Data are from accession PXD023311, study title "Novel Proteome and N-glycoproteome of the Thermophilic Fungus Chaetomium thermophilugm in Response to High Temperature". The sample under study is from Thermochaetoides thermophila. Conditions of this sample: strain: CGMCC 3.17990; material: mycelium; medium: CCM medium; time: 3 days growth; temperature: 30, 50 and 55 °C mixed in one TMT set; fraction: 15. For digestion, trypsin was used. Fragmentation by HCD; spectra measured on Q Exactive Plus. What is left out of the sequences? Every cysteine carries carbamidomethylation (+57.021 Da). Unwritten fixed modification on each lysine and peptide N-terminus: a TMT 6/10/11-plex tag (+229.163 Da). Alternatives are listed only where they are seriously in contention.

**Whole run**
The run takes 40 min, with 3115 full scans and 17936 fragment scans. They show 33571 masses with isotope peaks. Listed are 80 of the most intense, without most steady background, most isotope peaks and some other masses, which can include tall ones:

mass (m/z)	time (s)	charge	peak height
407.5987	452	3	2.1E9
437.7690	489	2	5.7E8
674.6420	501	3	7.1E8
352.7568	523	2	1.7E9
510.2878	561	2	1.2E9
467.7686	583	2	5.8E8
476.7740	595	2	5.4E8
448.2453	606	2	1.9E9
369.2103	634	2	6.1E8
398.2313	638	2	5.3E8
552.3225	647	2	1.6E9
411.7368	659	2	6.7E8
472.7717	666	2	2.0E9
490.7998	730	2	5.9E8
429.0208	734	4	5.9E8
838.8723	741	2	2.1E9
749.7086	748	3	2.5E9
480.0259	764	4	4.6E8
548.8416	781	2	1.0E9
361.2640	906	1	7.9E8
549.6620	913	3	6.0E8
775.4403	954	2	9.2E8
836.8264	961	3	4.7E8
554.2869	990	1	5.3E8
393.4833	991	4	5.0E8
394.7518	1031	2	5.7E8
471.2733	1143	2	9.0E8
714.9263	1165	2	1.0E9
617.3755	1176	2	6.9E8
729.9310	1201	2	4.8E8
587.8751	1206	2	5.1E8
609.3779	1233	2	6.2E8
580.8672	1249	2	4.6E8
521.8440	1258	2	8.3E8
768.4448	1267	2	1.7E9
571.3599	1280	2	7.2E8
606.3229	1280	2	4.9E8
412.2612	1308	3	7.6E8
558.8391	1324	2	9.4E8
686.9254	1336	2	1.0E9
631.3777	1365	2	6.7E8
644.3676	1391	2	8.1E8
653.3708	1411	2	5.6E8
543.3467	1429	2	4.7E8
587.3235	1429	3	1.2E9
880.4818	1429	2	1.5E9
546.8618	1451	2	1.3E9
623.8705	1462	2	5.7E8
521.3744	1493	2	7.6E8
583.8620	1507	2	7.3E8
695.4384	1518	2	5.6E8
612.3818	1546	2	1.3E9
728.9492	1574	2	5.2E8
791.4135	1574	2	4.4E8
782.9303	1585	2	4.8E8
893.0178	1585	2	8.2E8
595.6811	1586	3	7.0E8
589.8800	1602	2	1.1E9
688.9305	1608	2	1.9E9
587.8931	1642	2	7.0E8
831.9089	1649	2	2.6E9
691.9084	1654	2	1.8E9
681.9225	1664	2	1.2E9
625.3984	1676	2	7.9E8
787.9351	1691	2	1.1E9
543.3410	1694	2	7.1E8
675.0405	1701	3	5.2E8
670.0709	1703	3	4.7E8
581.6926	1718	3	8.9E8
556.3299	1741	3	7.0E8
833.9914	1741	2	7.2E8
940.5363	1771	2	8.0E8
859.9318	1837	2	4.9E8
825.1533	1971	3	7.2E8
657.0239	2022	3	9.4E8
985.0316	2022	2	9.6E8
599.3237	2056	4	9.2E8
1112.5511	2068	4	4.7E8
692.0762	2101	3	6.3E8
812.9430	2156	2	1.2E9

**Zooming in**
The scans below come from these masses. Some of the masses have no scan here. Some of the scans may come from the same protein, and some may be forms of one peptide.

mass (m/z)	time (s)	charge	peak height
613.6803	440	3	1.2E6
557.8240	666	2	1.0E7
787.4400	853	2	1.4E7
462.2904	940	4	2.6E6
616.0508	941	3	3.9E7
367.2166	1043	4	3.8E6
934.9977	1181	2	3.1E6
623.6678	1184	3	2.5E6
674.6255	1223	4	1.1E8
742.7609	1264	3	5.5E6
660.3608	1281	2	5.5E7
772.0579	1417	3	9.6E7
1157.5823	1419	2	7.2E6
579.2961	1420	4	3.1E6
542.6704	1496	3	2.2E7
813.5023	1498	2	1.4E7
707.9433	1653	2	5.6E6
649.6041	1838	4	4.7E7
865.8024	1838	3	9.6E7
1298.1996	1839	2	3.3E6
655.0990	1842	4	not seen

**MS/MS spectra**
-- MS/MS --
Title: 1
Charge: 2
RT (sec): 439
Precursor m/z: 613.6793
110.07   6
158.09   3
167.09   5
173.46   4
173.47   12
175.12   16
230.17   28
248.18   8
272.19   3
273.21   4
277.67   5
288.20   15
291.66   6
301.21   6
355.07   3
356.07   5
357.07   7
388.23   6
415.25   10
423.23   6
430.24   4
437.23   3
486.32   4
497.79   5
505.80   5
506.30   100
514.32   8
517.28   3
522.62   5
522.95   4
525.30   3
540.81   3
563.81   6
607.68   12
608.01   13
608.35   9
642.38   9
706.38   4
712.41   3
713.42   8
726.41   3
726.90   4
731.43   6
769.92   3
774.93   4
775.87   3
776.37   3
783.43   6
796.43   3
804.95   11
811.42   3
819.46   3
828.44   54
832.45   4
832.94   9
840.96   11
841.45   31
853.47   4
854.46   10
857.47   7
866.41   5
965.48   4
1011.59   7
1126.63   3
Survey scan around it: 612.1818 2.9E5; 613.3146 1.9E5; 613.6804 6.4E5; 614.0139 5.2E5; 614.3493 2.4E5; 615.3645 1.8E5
Leading candidate: unidentified

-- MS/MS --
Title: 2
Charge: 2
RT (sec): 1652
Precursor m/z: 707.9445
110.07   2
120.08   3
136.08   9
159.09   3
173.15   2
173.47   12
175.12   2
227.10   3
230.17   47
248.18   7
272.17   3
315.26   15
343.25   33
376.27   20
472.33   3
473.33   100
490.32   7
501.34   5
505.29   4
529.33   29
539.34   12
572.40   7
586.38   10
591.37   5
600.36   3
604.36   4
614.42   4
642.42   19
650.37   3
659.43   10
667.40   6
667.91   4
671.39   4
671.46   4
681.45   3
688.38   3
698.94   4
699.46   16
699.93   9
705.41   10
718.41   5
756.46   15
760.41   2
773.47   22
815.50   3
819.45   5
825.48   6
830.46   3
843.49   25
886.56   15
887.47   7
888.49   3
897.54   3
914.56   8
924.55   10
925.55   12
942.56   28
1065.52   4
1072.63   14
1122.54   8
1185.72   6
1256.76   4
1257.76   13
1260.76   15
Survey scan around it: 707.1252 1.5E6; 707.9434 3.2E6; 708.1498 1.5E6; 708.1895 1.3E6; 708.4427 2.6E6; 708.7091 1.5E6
Leading candidate: LWINSVPK
Confidence in the match: secure, 99%
What each peak is: 159.09 (immonium W) | 230.17 (intact tag) | 315.26 (a1) | 343.25 (b1) | 376.27 (y1) | 473.33 (y2) | 501.34 (a2) | 529.33 (b2) | 572.40 (y3) | 614.42 (a3) | 642.42 (b3) | 659.43 (y4) | 698.94 (prec-H2O²⁺) | 756.46 (b4) | 773.47 (y5) | 815.50 (a5) | 825.48 (b5-H2O) | 843.49 (b5) | 886.56 (y6) | 914.56 (a6) | 924.55 (b6-H2O) | 925.55 (b6-H2O+i) | 942.56 (b6) | 1072.63 (y7)

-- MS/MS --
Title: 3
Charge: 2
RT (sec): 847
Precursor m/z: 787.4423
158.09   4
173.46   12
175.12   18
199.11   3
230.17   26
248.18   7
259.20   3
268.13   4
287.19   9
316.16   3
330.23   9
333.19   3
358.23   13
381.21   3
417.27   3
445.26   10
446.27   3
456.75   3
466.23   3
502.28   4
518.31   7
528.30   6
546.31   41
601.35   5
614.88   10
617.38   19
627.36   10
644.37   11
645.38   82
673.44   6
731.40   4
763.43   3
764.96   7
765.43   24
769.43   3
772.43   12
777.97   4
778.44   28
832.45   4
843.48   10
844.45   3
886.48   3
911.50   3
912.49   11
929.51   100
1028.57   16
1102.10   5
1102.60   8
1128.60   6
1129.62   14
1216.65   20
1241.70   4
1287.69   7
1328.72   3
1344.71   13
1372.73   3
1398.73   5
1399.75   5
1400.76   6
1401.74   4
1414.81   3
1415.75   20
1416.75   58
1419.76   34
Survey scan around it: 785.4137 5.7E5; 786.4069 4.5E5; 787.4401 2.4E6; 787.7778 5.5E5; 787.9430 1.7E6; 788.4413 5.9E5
Leading candidate: GASTVPTSPTLSAR
Confidence in the match: secure, 99%
What each peak is: 158.09 (y1-NH3) | 175.12 (y1) | 199.11 (internal PT) | 230.17 (intact tag) | 259.20 (a1) | 287.19 (b1) | 316.16 (y3-NH3) | 330.23 (a2) | 333.19 (y3) | 358.23 (b2) | 417.27 (a3) | 445.26 (b3) | 446.27 (y4) | 518.31 (a4) | 528.30 (b4-H2O) | 546.31 (b4) | 617.38 (a5) | 627.36 (b5-H2O) | 644.37 (y6) | 645.38 (b5) | 731.40 (y7) | 778.44 (prec-H2O²⁺) | 832.45 (y8) | 843.48 (b7) | 911.50 (y9-H2O) | 929.51 (y9) | 1028.57 (y10) | 1128.60 (b10) | 1129.62 (y11) | 1216.65 (y12) | 1241.70 (b11) | 1287.69 (y13) | 1328.72 (b12)

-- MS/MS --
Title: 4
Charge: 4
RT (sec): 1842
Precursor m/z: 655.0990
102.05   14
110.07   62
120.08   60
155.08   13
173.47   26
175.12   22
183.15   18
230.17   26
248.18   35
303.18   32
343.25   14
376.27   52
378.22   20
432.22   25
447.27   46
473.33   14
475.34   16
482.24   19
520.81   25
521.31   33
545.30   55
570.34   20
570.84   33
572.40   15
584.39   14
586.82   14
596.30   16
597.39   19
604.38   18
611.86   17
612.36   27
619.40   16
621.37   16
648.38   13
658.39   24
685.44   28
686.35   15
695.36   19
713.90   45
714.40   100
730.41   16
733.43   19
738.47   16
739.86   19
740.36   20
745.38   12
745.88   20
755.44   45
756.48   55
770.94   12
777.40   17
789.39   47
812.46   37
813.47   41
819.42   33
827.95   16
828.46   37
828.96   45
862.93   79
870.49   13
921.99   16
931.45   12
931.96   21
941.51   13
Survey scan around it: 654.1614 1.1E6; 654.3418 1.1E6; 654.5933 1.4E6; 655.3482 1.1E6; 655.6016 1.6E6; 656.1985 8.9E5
Leading candidate: IIGATAHFVTADLDEGPIIEQR + a sodium ion in place of a proton (+21.982 Da) (site open)
Confidence in the match: probable, 90%
What each peak is: 102.05 (immonium E) | 110.07 (immonium H) | 120.08 (immonium F) | 155.08 (internal GP) | 175.12 (y1) | 230.17 (intact tag) | 303.18 (y2) | 343.25 (b1) | 378.22 (y6²⁺) | 432.22 (y3) | 447.27 (b7²⁺) | 482.24 (y8²⁺) | 520.81 (b8²⁺) | 521.31 (b8²⁺+i) | 545.30 (y4) | 570.34 (b9²⁺) | 584.39 (b4) | 596.30 (y10²⁺) | 611.86 (b10-H2O²⁺) | 658.39 (y5) | 685.44 (b5) | 713.90 (b12²⁺) | 738.47 (b6-H2O) | 739.86 (y13²⁺) | 740.36 (y13²⁺+i) | 755.44 (y6) | 756.48 (b6) | 789.39 (y14²⁺) | 812.46 (y7) | 827.95 (b14²⁺) | 862.93 (y15²⁺) | 931.45 (y16²⁺)

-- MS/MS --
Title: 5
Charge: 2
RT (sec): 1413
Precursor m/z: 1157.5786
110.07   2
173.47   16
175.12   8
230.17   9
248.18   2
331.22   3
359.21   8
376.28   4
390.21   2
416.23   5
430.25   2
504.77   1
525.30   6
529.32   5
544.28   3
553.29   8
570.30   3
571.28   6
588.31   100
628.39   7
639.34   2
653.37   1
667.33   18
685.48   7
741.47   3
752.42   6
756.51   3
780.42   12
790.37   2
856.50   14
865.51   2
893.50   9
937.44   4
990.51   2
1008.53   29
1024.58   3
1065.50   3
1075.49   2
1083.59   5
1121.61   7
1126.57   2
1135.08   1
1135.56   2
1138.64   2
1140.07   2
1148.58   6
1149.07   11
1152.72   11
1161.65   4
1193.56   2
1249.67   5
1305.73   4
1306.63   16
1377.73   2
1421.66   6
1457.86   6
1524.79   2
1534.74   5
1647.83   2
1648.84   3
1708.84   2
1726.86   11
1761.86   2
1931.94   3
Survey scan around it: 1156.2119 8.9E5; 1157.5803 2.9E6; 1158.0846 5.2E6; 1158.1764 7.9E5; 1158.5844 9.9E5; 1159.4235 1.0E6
Leading candidate: EGHNILDLQQFSDPTSQR
Confidence in the match: secure, 99%
What each peak is: 110.07 (immonium H) | 175.12 (y1) | 230.17 (intact tag) | 331.22 (a1) | 359.21 (b1) | 390.21 (y3) | 416.23 (b2) | 525.30 (a3) | 553.29 (b3) | 570.30 (y5-H2O) | 571.28 (y5-NH3) | 588.31 (y5) | 639.34 (a4) | 667.33 (b4) | 752.42 (a5) | 780.42 (b5) | 790.37 (y7) | 865.51 (a6) | 893.50 (b6) | 937.44 (y8) | 990.51 (b7-H2O) | 1008.53 (b7) | 1065.50 (y9) | 1121.61 (b8) | 1148.58 (prec-H2O²⁺) | 1149.07 (prec-NH3²⁺) | 1193.56 (y10) | 1249.67 (b9) | 1306.63 (y11) | 1377.73 (b10) | 1421.66 (y12) | 1524.79 (b11) | 1534.74 (y13) | 1647.83 (y14) | 1648.84 (y14+i) | 1708.84 (b13-H2O) | 1726.86 (b13) | 1761.86 (y15)

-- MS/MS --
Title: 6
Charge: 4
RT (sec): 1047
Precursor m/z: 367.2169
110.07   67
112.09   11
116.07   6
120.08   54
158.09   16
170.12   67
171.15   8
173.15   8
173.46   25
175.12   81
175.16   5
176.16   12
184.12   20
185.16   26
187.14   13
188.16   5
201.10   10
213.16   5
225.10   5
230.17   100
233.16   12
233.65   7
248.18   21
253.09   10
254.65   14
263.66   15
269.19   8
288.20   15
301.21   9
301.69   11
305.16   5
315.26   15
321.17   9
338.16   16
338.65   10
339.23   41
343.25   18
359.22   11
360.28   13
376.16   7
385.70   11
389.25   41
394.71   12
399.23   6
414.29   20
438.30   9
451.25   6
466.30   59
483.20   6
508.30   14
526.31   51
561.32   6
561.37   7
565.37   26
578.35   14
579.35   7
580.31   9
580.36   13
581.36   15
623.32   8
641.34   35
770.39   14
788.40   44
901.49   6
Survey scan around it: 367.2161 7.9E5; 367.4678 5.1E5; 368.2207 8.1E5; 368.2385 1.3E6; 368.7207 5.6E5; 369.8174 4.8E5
Leading candidate: HVVIFDHTIR
Confidence in the match: secure, 99%
What each peak is: 110.07 (immonium H) | 112.09 (immonium R-NH3) | 120.08 (immonium F) | 158.09 (y1-NH3) | 175.12 (y1) | 184.12 (b1²⁺) | 185.16 (internal VI-CO) | 213.16 (internal VI) | 225.10 (internal DH-CO) | 230.17 (intact tag) | 233.65 (b2²⁺) | 253.09 (internal DH) | 254.65 (y4-H2O²⁺) | 263.66 (y4²⁺) | 288.20 (y2) | 321.17 (y5²⁺) | 339.23 (a1) | 385.70 (y6-H2O²⁺) | 389.25 (y3) | 394.71 (y6²⁺) | 438.30 (a2) | 451.25 (y7²⁺) | 466.30 (b2) | 508.30 (y4-H2O) | 526.31 (y4) | 565.37 (b3) | 623.32 (y5-H2O) | 641.34 (y5) | 770.39 (y6-H2O) | 788.40 (y6) | 901.49 (y7)

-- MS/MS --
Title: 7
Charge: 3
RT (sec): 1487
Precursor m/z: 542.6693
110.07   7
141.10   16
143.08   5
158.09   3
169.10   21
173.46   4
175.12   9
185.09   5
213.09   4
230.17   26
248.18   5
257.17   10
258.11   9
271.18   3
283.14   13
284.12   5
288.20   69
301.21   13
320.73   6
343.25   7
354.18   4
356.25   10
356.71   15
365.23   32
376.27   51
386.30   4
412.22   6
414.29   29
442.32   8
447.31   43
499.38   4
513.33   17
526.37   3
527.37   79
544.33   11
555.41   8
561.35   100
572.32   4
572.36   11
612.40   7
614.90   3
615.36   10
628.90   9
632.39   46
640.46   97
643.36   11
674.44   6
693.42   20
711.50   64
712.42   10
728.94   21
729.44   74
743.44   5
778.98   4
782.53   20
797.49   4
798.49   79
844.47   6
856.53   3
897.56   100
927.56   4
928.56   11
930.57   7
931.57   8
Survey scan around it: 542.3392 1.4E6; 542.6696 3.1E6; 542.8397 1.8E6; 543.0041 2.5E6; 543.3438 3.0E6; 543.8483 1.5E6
Leading candidate: AILLAADPANAK
Confidence in the match: secure, 99%
What each peak is: 141.10 (internal PA-CO) | 143.08 (internal AA) | 169.10 (internal PA) | 185.09 (internal DP-CO) | 213.09 (internal DP) | 230.17 (intact tag) | 258.11 (internal AAD) | 283.14 (internal PAN) | 284.12 (internal ADP) | 301.21 (b1) | 354.18 (internal PANA) | 356.71 (y5-NH3²⁺) | 365.23 (y5²⁺) | 376.27 (y1) | 386.30 (a2) | 414.29 (b2) | 447.31 (y2) | 499.38 (a3) | 527.37 (b3) | 544.33 (y3-NH3) | 561.35 (y3) | 615.36 (y4-NH3) | 632.39 (y4) | 640.46 (b4) | 711.50 (b5) | 712.42 (y5-NH3) | 729.44 (y5) | 782.53 (b6) | 844.47 (y6) | 897.56 (b7)

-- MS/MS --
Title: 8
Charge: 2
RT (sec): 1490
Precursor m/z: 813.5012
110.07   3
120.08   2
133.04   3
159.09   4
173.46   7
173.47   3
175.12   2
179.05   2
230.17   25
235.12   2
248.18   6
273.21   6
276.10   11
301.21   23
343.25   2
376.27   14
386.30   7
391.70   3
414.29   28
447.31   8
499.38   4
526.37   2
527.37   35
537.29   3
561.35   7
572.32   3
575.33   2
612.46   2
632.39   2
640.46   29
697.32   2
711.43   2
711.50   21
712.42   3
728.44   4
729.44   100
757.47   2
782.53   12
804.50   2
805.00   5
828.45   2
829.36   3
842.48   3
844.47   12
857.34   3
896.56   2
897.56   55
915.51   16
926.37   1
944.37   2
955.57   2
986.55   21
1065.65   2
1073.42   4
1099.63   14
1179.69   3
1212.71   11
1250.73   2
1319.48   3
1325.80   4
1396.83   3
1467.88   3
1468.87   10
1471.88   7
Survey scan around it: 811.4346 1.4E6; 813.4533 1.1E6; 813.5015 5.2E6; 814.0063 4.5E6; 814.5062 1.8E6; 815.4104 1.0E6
Same neutral mass as scan 7, at another charge and at about the same time. Recurring here: that scan's b6, b7, y1, y2, y3, y4, y5 and y6.
Leading candidate: AILLAADPANAK
Confidence in the match: secure, 99%
What each peak is: 230.17 (intact tag) | 273.21 (a1) | 301.21 (b1) | 376.27 (y1) | 386.30 (a2) | 414.29 (b2) | 447.31 (y2) | 499.38 (a3) | 527.37 (b3) | 561.35 (y3) | 612.46 (a4) | 632.39 (y4) | 640.46 (b4) | 711.50 (b5) | 712.42 (y5-NH3) | 729.44 (y5) | 782.53 (b6) | 804.50 (prec-H2O²⁺) | 805.00 (prec-NH3²⁺) | 844.47 (y6) | 897.56 (b7) | 915.51 (y7) | 986.55 (y8) | 1065.65 (b9) | 1099.63 (y9) | 1179.69 (b10) | 1212.71 (y10) | 1250.73 (b11) | 1325.80 (y11)

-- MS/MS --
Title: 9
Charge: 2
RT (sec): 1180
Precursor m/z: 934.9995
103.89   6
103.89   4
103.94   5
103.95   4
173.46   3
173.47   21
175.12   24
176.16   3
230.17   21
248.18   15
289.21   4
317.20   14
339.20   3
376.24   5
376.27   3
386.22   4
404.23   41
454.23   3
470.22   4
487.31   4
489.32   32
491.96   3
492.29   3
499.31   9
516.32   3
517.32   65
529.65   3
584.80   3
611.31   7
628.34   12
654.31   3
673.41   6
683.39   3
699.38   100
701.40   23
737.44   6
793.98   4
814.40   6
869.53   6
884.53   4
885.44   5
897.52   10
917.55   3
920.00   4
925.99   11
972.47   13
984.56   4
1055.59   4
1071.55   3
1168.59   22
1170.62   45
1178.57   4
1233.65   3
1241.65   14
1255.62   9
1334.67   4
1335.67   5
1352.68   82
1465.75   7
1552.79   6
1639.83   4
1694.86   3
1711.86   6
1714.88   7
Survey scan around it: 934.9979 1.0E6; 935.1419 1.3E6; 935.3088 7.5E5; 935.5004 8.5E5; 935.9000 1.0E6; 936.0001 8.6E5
Leading candidate: SSLPSPVSADAPLQDR
Confidence in the match: secure, 99%
What each peak is: 175.12 (y1) | 230.17 (intact tag) | 289.21 (a1) | 317.20 (b1) | 339.20 (internal PLQ) | 376.24 (a2) | 386.22 (b2-H2O) | 404.23 (b2) | 454.23 (internal PLQD) | 470.22 (internal PVSAD) | 489.32 (a3) | 499.31 (b3-H2O) | 517.32 (b3) | 584.80 (y11²⁺) | 611.31 (y5-NH3) | 628.34 (y5) | 673.41 (a5) | 683.39 (b5-H2O) | 699.38 (y6) | 701.40 (b5) | 814.40 (y7) | 869.53 (a7) | 885.44 (y8) | 897.52 (b7) | 925.99 (prec-H2O²⁺) | 972.47 (y9) | 984.56 (b8) | 1055.59 (b9) | 1071.55 (y10) | 1168.59 (y11) | 1170.62 (b10) | 1241.65 (b11) | 1255.62 (y12) | 1334.67 (y13-H2O) | 1335.67 (y13-H2O+i) | 1352.68 (y13) | 1552.79 (y15) | 1694.86 (b15)

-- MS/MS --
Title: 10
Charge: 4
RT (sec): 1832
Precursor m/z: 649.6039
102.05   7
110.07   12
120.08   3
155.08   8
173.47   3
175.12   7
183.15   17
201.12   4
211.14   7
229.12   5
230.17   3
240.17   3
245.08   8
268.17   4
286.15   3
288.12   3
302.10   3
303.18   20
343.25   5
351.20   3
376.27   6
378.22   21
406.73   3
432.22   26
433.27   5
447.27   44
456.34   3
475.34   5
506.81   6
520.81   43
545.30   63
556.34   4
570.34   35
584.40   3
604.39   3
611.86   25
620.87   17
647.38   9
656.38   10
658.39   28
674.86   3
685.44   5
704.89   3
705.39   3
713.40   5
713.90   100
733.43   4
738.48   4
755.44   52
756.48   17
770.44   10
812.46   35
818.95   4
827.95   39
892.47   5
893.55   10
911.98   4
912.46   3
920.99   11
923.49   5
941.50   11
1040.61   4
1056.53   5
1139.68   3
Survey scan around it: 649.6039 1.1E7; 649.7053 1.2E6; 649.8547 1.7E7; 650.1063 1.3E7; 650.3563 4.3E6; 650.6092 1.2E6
Relative to scan 4, the neutral mass is about 21.98 Da lighter. Recurring here: that scan's y1, y2, y3, y4, y5, y6, y6²⁺ and y7.
Leading candidate: IIGATAHFVTADLDEGPIIEQR
Confidence in the match: secure, 99%
What each peak is: 102.05 (immonium E) | 110.07 (immonium H) | 120.08 (immonium F) | 155.08 (internal GP) | 175.12 (y1) | 183.15 (internal PI-CO) | 201.12 (internal VT) | 211.14 (internal PI) | 229.12 (internal DL) | 230.17 (intact tag) | 245.08 (internal DE) | 268.17 (internal GPI) | 286.15 (y2-NH3) | 288.12 (internal TAD) | 302.10 (internal DEG) | 303.18 (y2) | 343.25 (b1) | 378.22 (y6²⁺) | 406.73 (y7²⁺) | 432.22 (y3) | 447.27 (b7²⁺) | 456.34 (b2) | 520.81 (b8²⁺) | 545.30 (y4) | 570.34 (b9²⁺) | 584.40 (b4) | 611.86 (b10-H2O²⁺) | 620.87 (b10²⁺) | 647.38 (b11-H2O²⁺) | 656.38 (b11²⁺) | 658.39 (y5) | 685.44 (b5) | 704.89 (b12-H2O²⁺) | 705.39 (b12-H2O²⁺+i) | 713.90 (b12²⁺) | 755.44 (y6) | 756.48 (b6) | 770.44 (b13²⁺) | 812.46 (y7) | 818.95 (b14-H2O²⁺) | 827.95 (b14²⁺) | 892.47 (b15²⁺) | 893.55 (b7) | 911.98 (b16-H2O²⁺) | 920.99 (b16²⁺) | 923.49 (y8-H2O) | 941.50 (y8) | 1040.61 (b8) | 1056.53 (y9) | 1139.68 (b9)

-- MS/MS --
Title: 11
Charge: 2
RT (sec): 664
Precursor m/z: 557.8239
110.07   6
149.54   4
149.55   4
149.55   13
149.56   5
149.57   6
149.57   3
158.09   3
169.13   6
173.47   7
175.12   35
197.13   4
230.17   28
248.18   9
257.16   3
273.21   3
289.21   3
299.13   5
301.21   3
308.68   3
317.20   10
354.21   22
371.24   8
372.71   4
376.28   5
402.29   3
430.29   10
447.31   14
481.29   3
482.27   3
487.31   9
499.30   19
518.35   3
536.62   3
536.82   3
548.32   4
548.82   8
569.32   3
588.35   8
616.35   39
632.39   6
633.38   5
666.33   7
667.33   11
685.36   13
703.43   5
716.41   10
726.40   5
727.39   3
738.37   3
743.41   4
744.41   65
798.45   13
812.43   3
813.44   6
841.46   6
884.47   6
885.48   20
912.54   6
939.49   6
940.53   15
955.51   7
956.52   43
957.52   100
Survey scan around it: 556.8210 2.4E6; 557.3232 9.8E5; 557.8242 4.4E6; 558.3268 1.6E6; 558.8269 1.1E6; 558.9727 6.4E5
Leading candidate: SIGEQPVR
Confidence in the match: secure, 99%
What each peak is: 158.09 (y1-NH3) | 169.13 (internal PV-CO) | 175.12 (y1) | 197.13 (internal PV) | 230.17 (intact tag) | 257.16 (y2-NH3) | 289.21 (a1) | 317.20 (b1) | 354.21 (y3-NH3) | 371.24 (y3) | 402.29 (a2) | 430.29 (b2) | 481.29 (y4-H2O) | 482.27 (y4-NH3) | 487.31 (b3) | 499.30 (y4) | 548.82 (prec-H2O²⁺) | 588.35 (a4) | 616.35 (b4) | 685.36 (y6) | 716.41 (a5) | 726.40 (b5-H2O) | 727.39 (b5-NH3) | 744.41 (b5) | 798.45 (y7) | 841.46 (b6) | 912.54 (a7) | 940.53 (b7)

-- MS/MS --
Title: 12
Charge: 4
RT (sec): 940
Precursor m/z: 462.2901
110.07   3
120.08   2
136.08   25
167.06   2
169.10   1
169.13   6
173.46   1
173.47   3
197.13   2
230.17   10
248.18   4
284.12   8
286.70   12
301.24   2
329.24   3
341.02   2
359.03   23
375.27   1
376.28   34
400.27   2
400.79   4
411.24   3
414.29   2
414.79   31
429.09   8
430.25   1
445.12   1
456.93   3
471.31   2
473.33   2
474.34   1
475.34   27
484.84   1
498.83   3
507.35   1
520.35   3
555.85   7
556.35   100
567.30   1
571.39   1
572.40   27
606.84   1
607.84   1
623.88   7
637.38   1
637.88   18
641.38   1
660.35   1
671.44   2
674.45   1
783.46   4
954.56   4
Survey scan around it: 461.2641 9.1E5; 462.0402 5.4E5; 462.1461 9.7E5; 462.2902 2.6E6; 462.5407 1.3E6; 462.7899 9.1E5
Leading candidate: VAAKPADYPVK
Confidence in the match: secure, 99%
What each peak is: 136.08 (immonium Y) | 169.10 (internal PA) | 169.13 (internal PV-CO) | 197.13 (internal PV) | 230.17 (intact tag) | 284.12 (internal PAD) | 286.70 (y3²⁺) | 301.24 (a1) | 329.24 (b1) | 376.28 (y1) | 400.27 (b2) | 414.79 (b4²⁺) | 471.31 (b3) | 475.34 (y2) | 498.83 (b6²⁺) | 556.35 (b7²⁺) | 572.40 (y3) | 637.88 (b8²⁺) | 641.38 (internal KPAD)

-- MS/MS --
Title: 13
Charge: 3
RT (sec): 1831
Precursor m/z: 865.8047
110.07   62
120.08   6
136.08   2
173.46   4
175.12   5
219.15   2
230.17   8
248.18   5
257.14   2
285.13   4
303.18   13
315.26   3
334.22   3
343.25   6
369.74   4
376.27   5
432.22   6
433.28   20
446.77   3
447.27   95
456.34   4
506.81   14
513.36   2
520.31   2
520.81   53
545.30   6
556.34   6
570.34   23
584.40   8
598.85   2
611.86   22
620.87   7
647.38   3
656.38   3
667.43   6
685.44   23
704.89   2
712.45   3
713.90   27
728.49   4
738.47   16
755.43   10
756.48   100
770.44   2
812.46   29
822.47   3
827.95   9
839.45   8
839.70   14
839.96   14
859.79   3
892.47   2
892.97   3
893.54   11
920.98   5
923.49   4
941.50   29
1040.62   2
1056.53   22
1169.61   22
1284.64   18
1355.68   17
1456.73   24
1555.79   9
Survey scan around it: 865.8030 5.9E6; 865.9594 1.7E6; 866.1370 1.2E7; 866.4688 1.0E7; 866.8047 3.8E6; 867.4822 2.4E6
The same neutral mass as scan 10, at another charge and at about the same time. Shared peaks include scan 10's b16²⁺, y1, y2, y3, y4, y7, y8 and y9.
Leading candidate: IIGATAHFVTADLDEGPIIEQR
Confidence in the match: secure, 99%
What each peak is: 110.07 (immonium H) | 120.08 (immonium F) | 175.12 (y1) | 230.17 (intact tag) | 257.14 (internal HF-CO) | 285.13 (internal HF) | 303.18 (y2) | 315.26 (a1) | 343.25 (b1) | 432.22 (y3) | 447.27 (b7²⁺) | 456.34 (b2) | 513.36 (b3) | 520.81 (b8²⁺) | 545.30 (y4) | 570.34 (b9²⁺) | 584.40 (b4) | 611.86 (b10-H2O²⁺) | 620.87 (b10²⁺) | 647.38 (b11-H2O²⁺) | 656.38 (b11²⁺) | 667.43 (b5-H2O) | 685.44 (b5) | 704.89 (b12-H2O²⁺) | 713.90 (b12²⁺) | 728.49 (a6) | 738.47 (b6-H2O) | 756.48 (b6) | 770.44 (b13²⁺) | 812.46 (y7) | 827.95 (b14²⁺) | 859.79 (prec-H2O³⁺) | 892.47 (b15²⁺) | 892.97 (b15²⁺+i) | 893.54 (b7) | 920.98 (b16²⁺) | 923.49 (y8-H2O) | 941.50 (y8) | 1056.53 (y9) | 1169.61 (y10) | 1284.64 (y11) | 1355.68 (y12) | 1456.73 (y13) | 1555.79 (y14)

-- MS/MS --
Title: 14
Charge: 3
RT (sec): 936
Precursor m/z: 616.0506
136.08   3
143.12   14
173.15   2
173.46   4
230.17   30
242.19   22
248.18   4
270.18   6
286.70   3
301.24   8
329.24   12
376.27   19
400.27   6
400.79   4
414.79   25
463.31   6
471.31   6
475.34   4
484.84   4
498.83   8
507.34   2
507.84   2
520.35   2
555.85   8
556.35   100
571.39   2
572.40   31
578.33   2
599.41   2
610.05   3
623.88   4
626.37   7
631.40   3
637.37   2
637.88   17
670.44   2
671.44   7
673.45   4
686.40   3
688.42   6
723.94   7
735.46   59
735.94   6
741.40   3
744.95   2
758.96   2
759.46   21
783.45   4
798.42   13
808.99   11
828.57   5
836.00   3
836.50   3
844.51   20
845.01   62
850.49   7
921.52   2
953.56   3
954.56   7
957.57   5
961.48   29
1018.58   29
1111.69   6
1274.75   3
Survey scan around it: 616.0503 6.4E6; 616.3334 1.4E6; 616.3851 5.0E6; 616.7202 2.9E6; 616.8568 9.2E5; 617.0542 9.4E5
Same neutral mass as scan 12, in a different charge state and at about the same time. The peaks in common include scan 12's b4²⁺, b6²⁺, b7²⁺, b8²⁺, y1, y2, y3 and y3²⁺.
Leading candidate: VAAKPADYPVK
Confidence in the match: secure, 99%
What each peak is: 136.08 (immonium Y) | 230.17 (intact tag) | 286.70 (y3²⁺) | 301.24 (a1) | 329.24 (b1) | 376.27 (y1) | 400.27 (b2) | 414.79 (b4²⁺) | 471.31 (b3) | 475.34 (y2) | 498.83 (b6²⁺) | 556.35 (b7²⁺) | 572.40 (y3) | 610.05 (prec-H2O³⁺) | 637.88 (b8²⁺) | 686.40 (b9²⁺) | 688.42 (y8²⁺) | 723.94 (y9²⁺) | 735.46 (y4) | 735.94 (b10²⁺) | 759.46 (y10²⁺) | 828.57 (b4) | 850.49 (y5) | 921.52 (y6) | 1018.58 (y7) | 1111.69 (b7) | 1274.75 (b8)

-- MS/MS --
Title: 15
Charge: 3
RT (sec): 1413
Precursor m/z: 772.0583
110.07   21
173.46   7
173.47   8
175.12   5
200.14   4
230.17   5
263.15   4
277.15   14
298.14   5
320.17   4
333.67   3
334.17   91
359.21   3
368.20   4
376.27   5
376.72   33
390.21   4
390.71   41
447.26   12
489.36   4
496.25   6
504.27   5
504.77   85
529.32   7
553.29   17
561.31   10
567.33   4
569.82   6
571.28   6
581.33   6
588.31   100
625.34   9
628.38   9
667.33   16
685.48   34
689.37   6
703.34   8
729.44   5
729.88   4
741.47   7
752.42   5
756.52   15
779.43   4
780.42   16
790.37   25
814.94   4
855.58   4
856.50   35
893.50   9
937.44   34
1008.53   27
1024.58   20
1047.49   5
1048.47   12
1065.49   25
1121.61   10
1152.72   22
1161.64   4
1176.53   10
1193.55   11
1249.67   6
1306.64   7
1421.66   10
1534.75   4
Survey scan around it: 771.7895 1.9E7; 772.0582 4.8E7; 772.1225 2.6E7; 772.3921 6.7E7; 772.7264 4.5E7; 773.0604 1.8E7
Same neutral mass as scan 5, at another charge and at about the same time. The peaks in common include that scan's y5, y7, y8, y9, y10, y11, y12 and y13.
Leading candidate: EGHNILDLQQFSDPTSQR
Confidence in the match: secure, 99%
What each peak is: 110.07 (immonium H) | 175.12 (y1) | 230.17 (intact tag) | 277.15 (b3²⁺) | 334.17 (b4²⁺) | 359.21 (b1) | 390.21 (y3) | 390.71 (b5²⁺) | 447.26 (b6²⁺) | 496.25 (b7-NH3²⁺) | 504.77 (b7²⁺) | 553.29 (b3) | 561.31 (b8²⁺) | 571.28 (y5-NH3) | 588.31 (y5) | 625.34 (b9²⁺) | 667.33 (b4) | 689.37 (b10²⁺) | 703.34 (y6) | 752.42 (a5) | 780.42 (b5) | 790.37 (y7) | 893.50 (b6) | 937.44 (y8) | 1008.53 (b7) | 1047.49 (y9-H2O) | 1048.47 (y9-NH3) | 1065.49 (y9) | 1121.61 (b8) | 1176.53 (y10-NH3) | 1193.55 (y10) | 1249.67 (b9) | 1306.64 (y11) | 1421.66 (y12) | 1534.75 (y13)
Likely interfering peptide: EAVVIDPAHPAEVAPVLK (3+), giving 376.27 (y1) | 489.36 (y2) | 529.32 (b3) | 628.38 (b4) | 685.48 (y4) | 741.47 (b5) | 756.52 (y5) | 855.58 (y6) | 856.50 (b6) | 1024.58 (b8) | 1152.72 (y9) | 1161.64 (b9)

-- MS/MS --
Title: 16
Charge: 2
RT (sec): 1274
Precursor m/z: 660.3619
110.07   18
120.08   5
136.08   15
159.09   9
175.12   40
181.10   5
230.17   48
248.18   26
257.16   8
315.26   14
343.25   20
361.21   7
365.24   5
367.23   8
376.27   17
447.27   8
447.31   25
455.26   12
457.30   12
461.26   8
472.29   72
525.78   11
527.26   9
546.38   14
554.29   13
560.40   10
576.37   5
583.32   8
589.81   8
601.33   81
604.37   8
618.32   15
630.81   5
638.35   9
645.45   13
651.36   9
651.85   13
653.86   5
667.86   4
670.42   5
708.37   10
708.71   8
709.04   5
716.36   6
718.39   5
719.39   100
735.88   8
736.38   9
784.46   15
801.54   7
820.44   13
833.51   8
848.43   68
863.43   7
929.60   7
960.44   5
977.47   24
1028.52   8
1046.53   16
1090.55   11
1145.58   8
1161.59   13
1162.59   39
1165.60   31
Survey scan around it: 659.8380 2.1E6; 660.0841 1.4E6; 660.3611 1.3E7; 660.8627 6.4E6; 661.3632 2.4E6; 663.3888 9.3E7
Leading candidate: LNFDEPTVR
Confidence in the match: secure, 99%
What each peak is: 120.08 (immonium F) | 175.12 (y1) | 230.17 (intact tag) | 257.16 (y2-NH3) | 315.26 (a1) | 343.25 (b1) | 455.26 (y4-NH3) | 457.30 (b2) | 472.29 (y4) | 576.37 (a3) | 583.32 (y5-H2O) | 601.33 (y5) | 604.37 (b3) | 651.36 (prec-H2O²⁺) | 651.85 (prec-NH3²⁺) | 716.36 (y6) | 719.39 (b4) | 820.44 (a5) | 848.43 (b5) | 863.43 (y7) | 960.44 (y8-NH3) | 977.47 (y8) | 1028.52 (b7-H2O) | 1046.53 (b7)

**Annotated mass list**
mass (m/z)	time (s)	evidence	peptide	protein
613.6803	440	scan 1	not assigned	-
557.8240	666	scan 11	SIGEQPVR	Uncharacterized protein (G0SHZ5)
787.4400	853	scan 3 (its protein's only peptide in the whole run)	GASTVPTSPTLSAR	Uncharacterized protein (G0S1E0) (rests on one peptide)
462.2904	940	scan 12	VAAKPADYPVK	Carnitine O-acetyltransferase, mitochondrial (G0S646)
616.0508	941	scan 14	VAAKPADYPVK	Carnitine O-acetyltransferase, mitochondrial (G0S646)
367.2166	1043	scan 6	HVVIFDHTIR	Uncharacterized protein (G0SHZ5)
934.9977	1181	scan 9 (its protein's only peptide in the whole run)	SSLPSPVSADAPLQDR	MED17 (rests on one peptide)
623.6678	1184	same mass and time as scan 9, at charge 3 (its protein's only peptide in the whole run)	SSLPSPVSADAPLQDR	MED17 (rests on one peptide)
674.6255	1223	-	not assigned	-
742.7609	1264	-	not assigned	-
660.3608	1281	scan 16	LNFDEPTVR	Carnitine O-acetyltransferase, mitochondrial (G0S646)
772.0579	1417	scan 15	EGHNILDLQQFSDPTSQR	Formyltetrahydrofolate deformylase-like protein (G0S0M1)
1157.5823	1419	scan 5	EGHNILDLQQFSDPTSQR	Formyltetrahydrofolate deformylase-like protein (G0S0M1)
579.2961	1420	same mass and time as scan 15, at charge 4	EGHNILDLQQFSDPTSQR	Formyltetrahydrofolate deformylase-like protein (G0S0M1)
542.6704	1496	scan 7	AILLAADPANAK	Carnitine O-acetyltransferase, mitochondrial (G0S646)
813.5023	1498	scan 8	AILLAADPANAK	Carnitine O-acetyltransferase, mitochondrial (G0S646)
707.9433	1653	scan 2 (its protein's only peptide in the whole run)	LWINSVPK	RHO1 GDP-GTP exchange protein 1-like protein (G0RZY6) (rests on one peptide)
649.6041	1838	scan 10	IIGATAHFVTADLDEGPIIEQR	Formyltetrahydrofolate deformylase-like protein (G0S0M1)
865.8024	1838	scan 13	IIGATAHFVTADLDEGPIIEQR	Formyltetrahydrofolate deformylase-like protein (G0S0M1)
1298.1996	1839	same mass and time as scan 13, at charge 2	IIGATAHFVTADLDEGPIIEQR	Formyltetrahydrofolate deformylase-like protein (G0S0M1)
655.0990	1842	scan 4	IIGATAHFVTADLDEGPIIEQR plus a sodium ion in place of a proton (+21.982 Da), site not determined	Formyltetrahydrofolate deformylase-like protein (G0S0M1)

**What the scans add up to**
- Scans 4, 5, 10, 13 and 15: 2 peptides of Formyltetrahydrofolate deformylase-like protein (CTHT_0010500, G0S0M1, Chaetomium thermophilum). These scans cover residues 30-47 and 216-237 of its 285 residues.
- Scans 6 and 11: 2 peptides of Uncharacterized protein (CTHT_0073930, G0SHZ5, Chaetomium thermophilum). These scans cover residues 117-126 and 184-191 of its 329 residues.
- Scans 7, 8, 12, 14 and 16: 3 peptides of Carnitine O-acetyltransferase, mitochondrial (CTHT_0034140, G0S646, Chaetomium thermophilum). These scans cover residues 179-189, 257-268 and 351-359 of its 611 residues.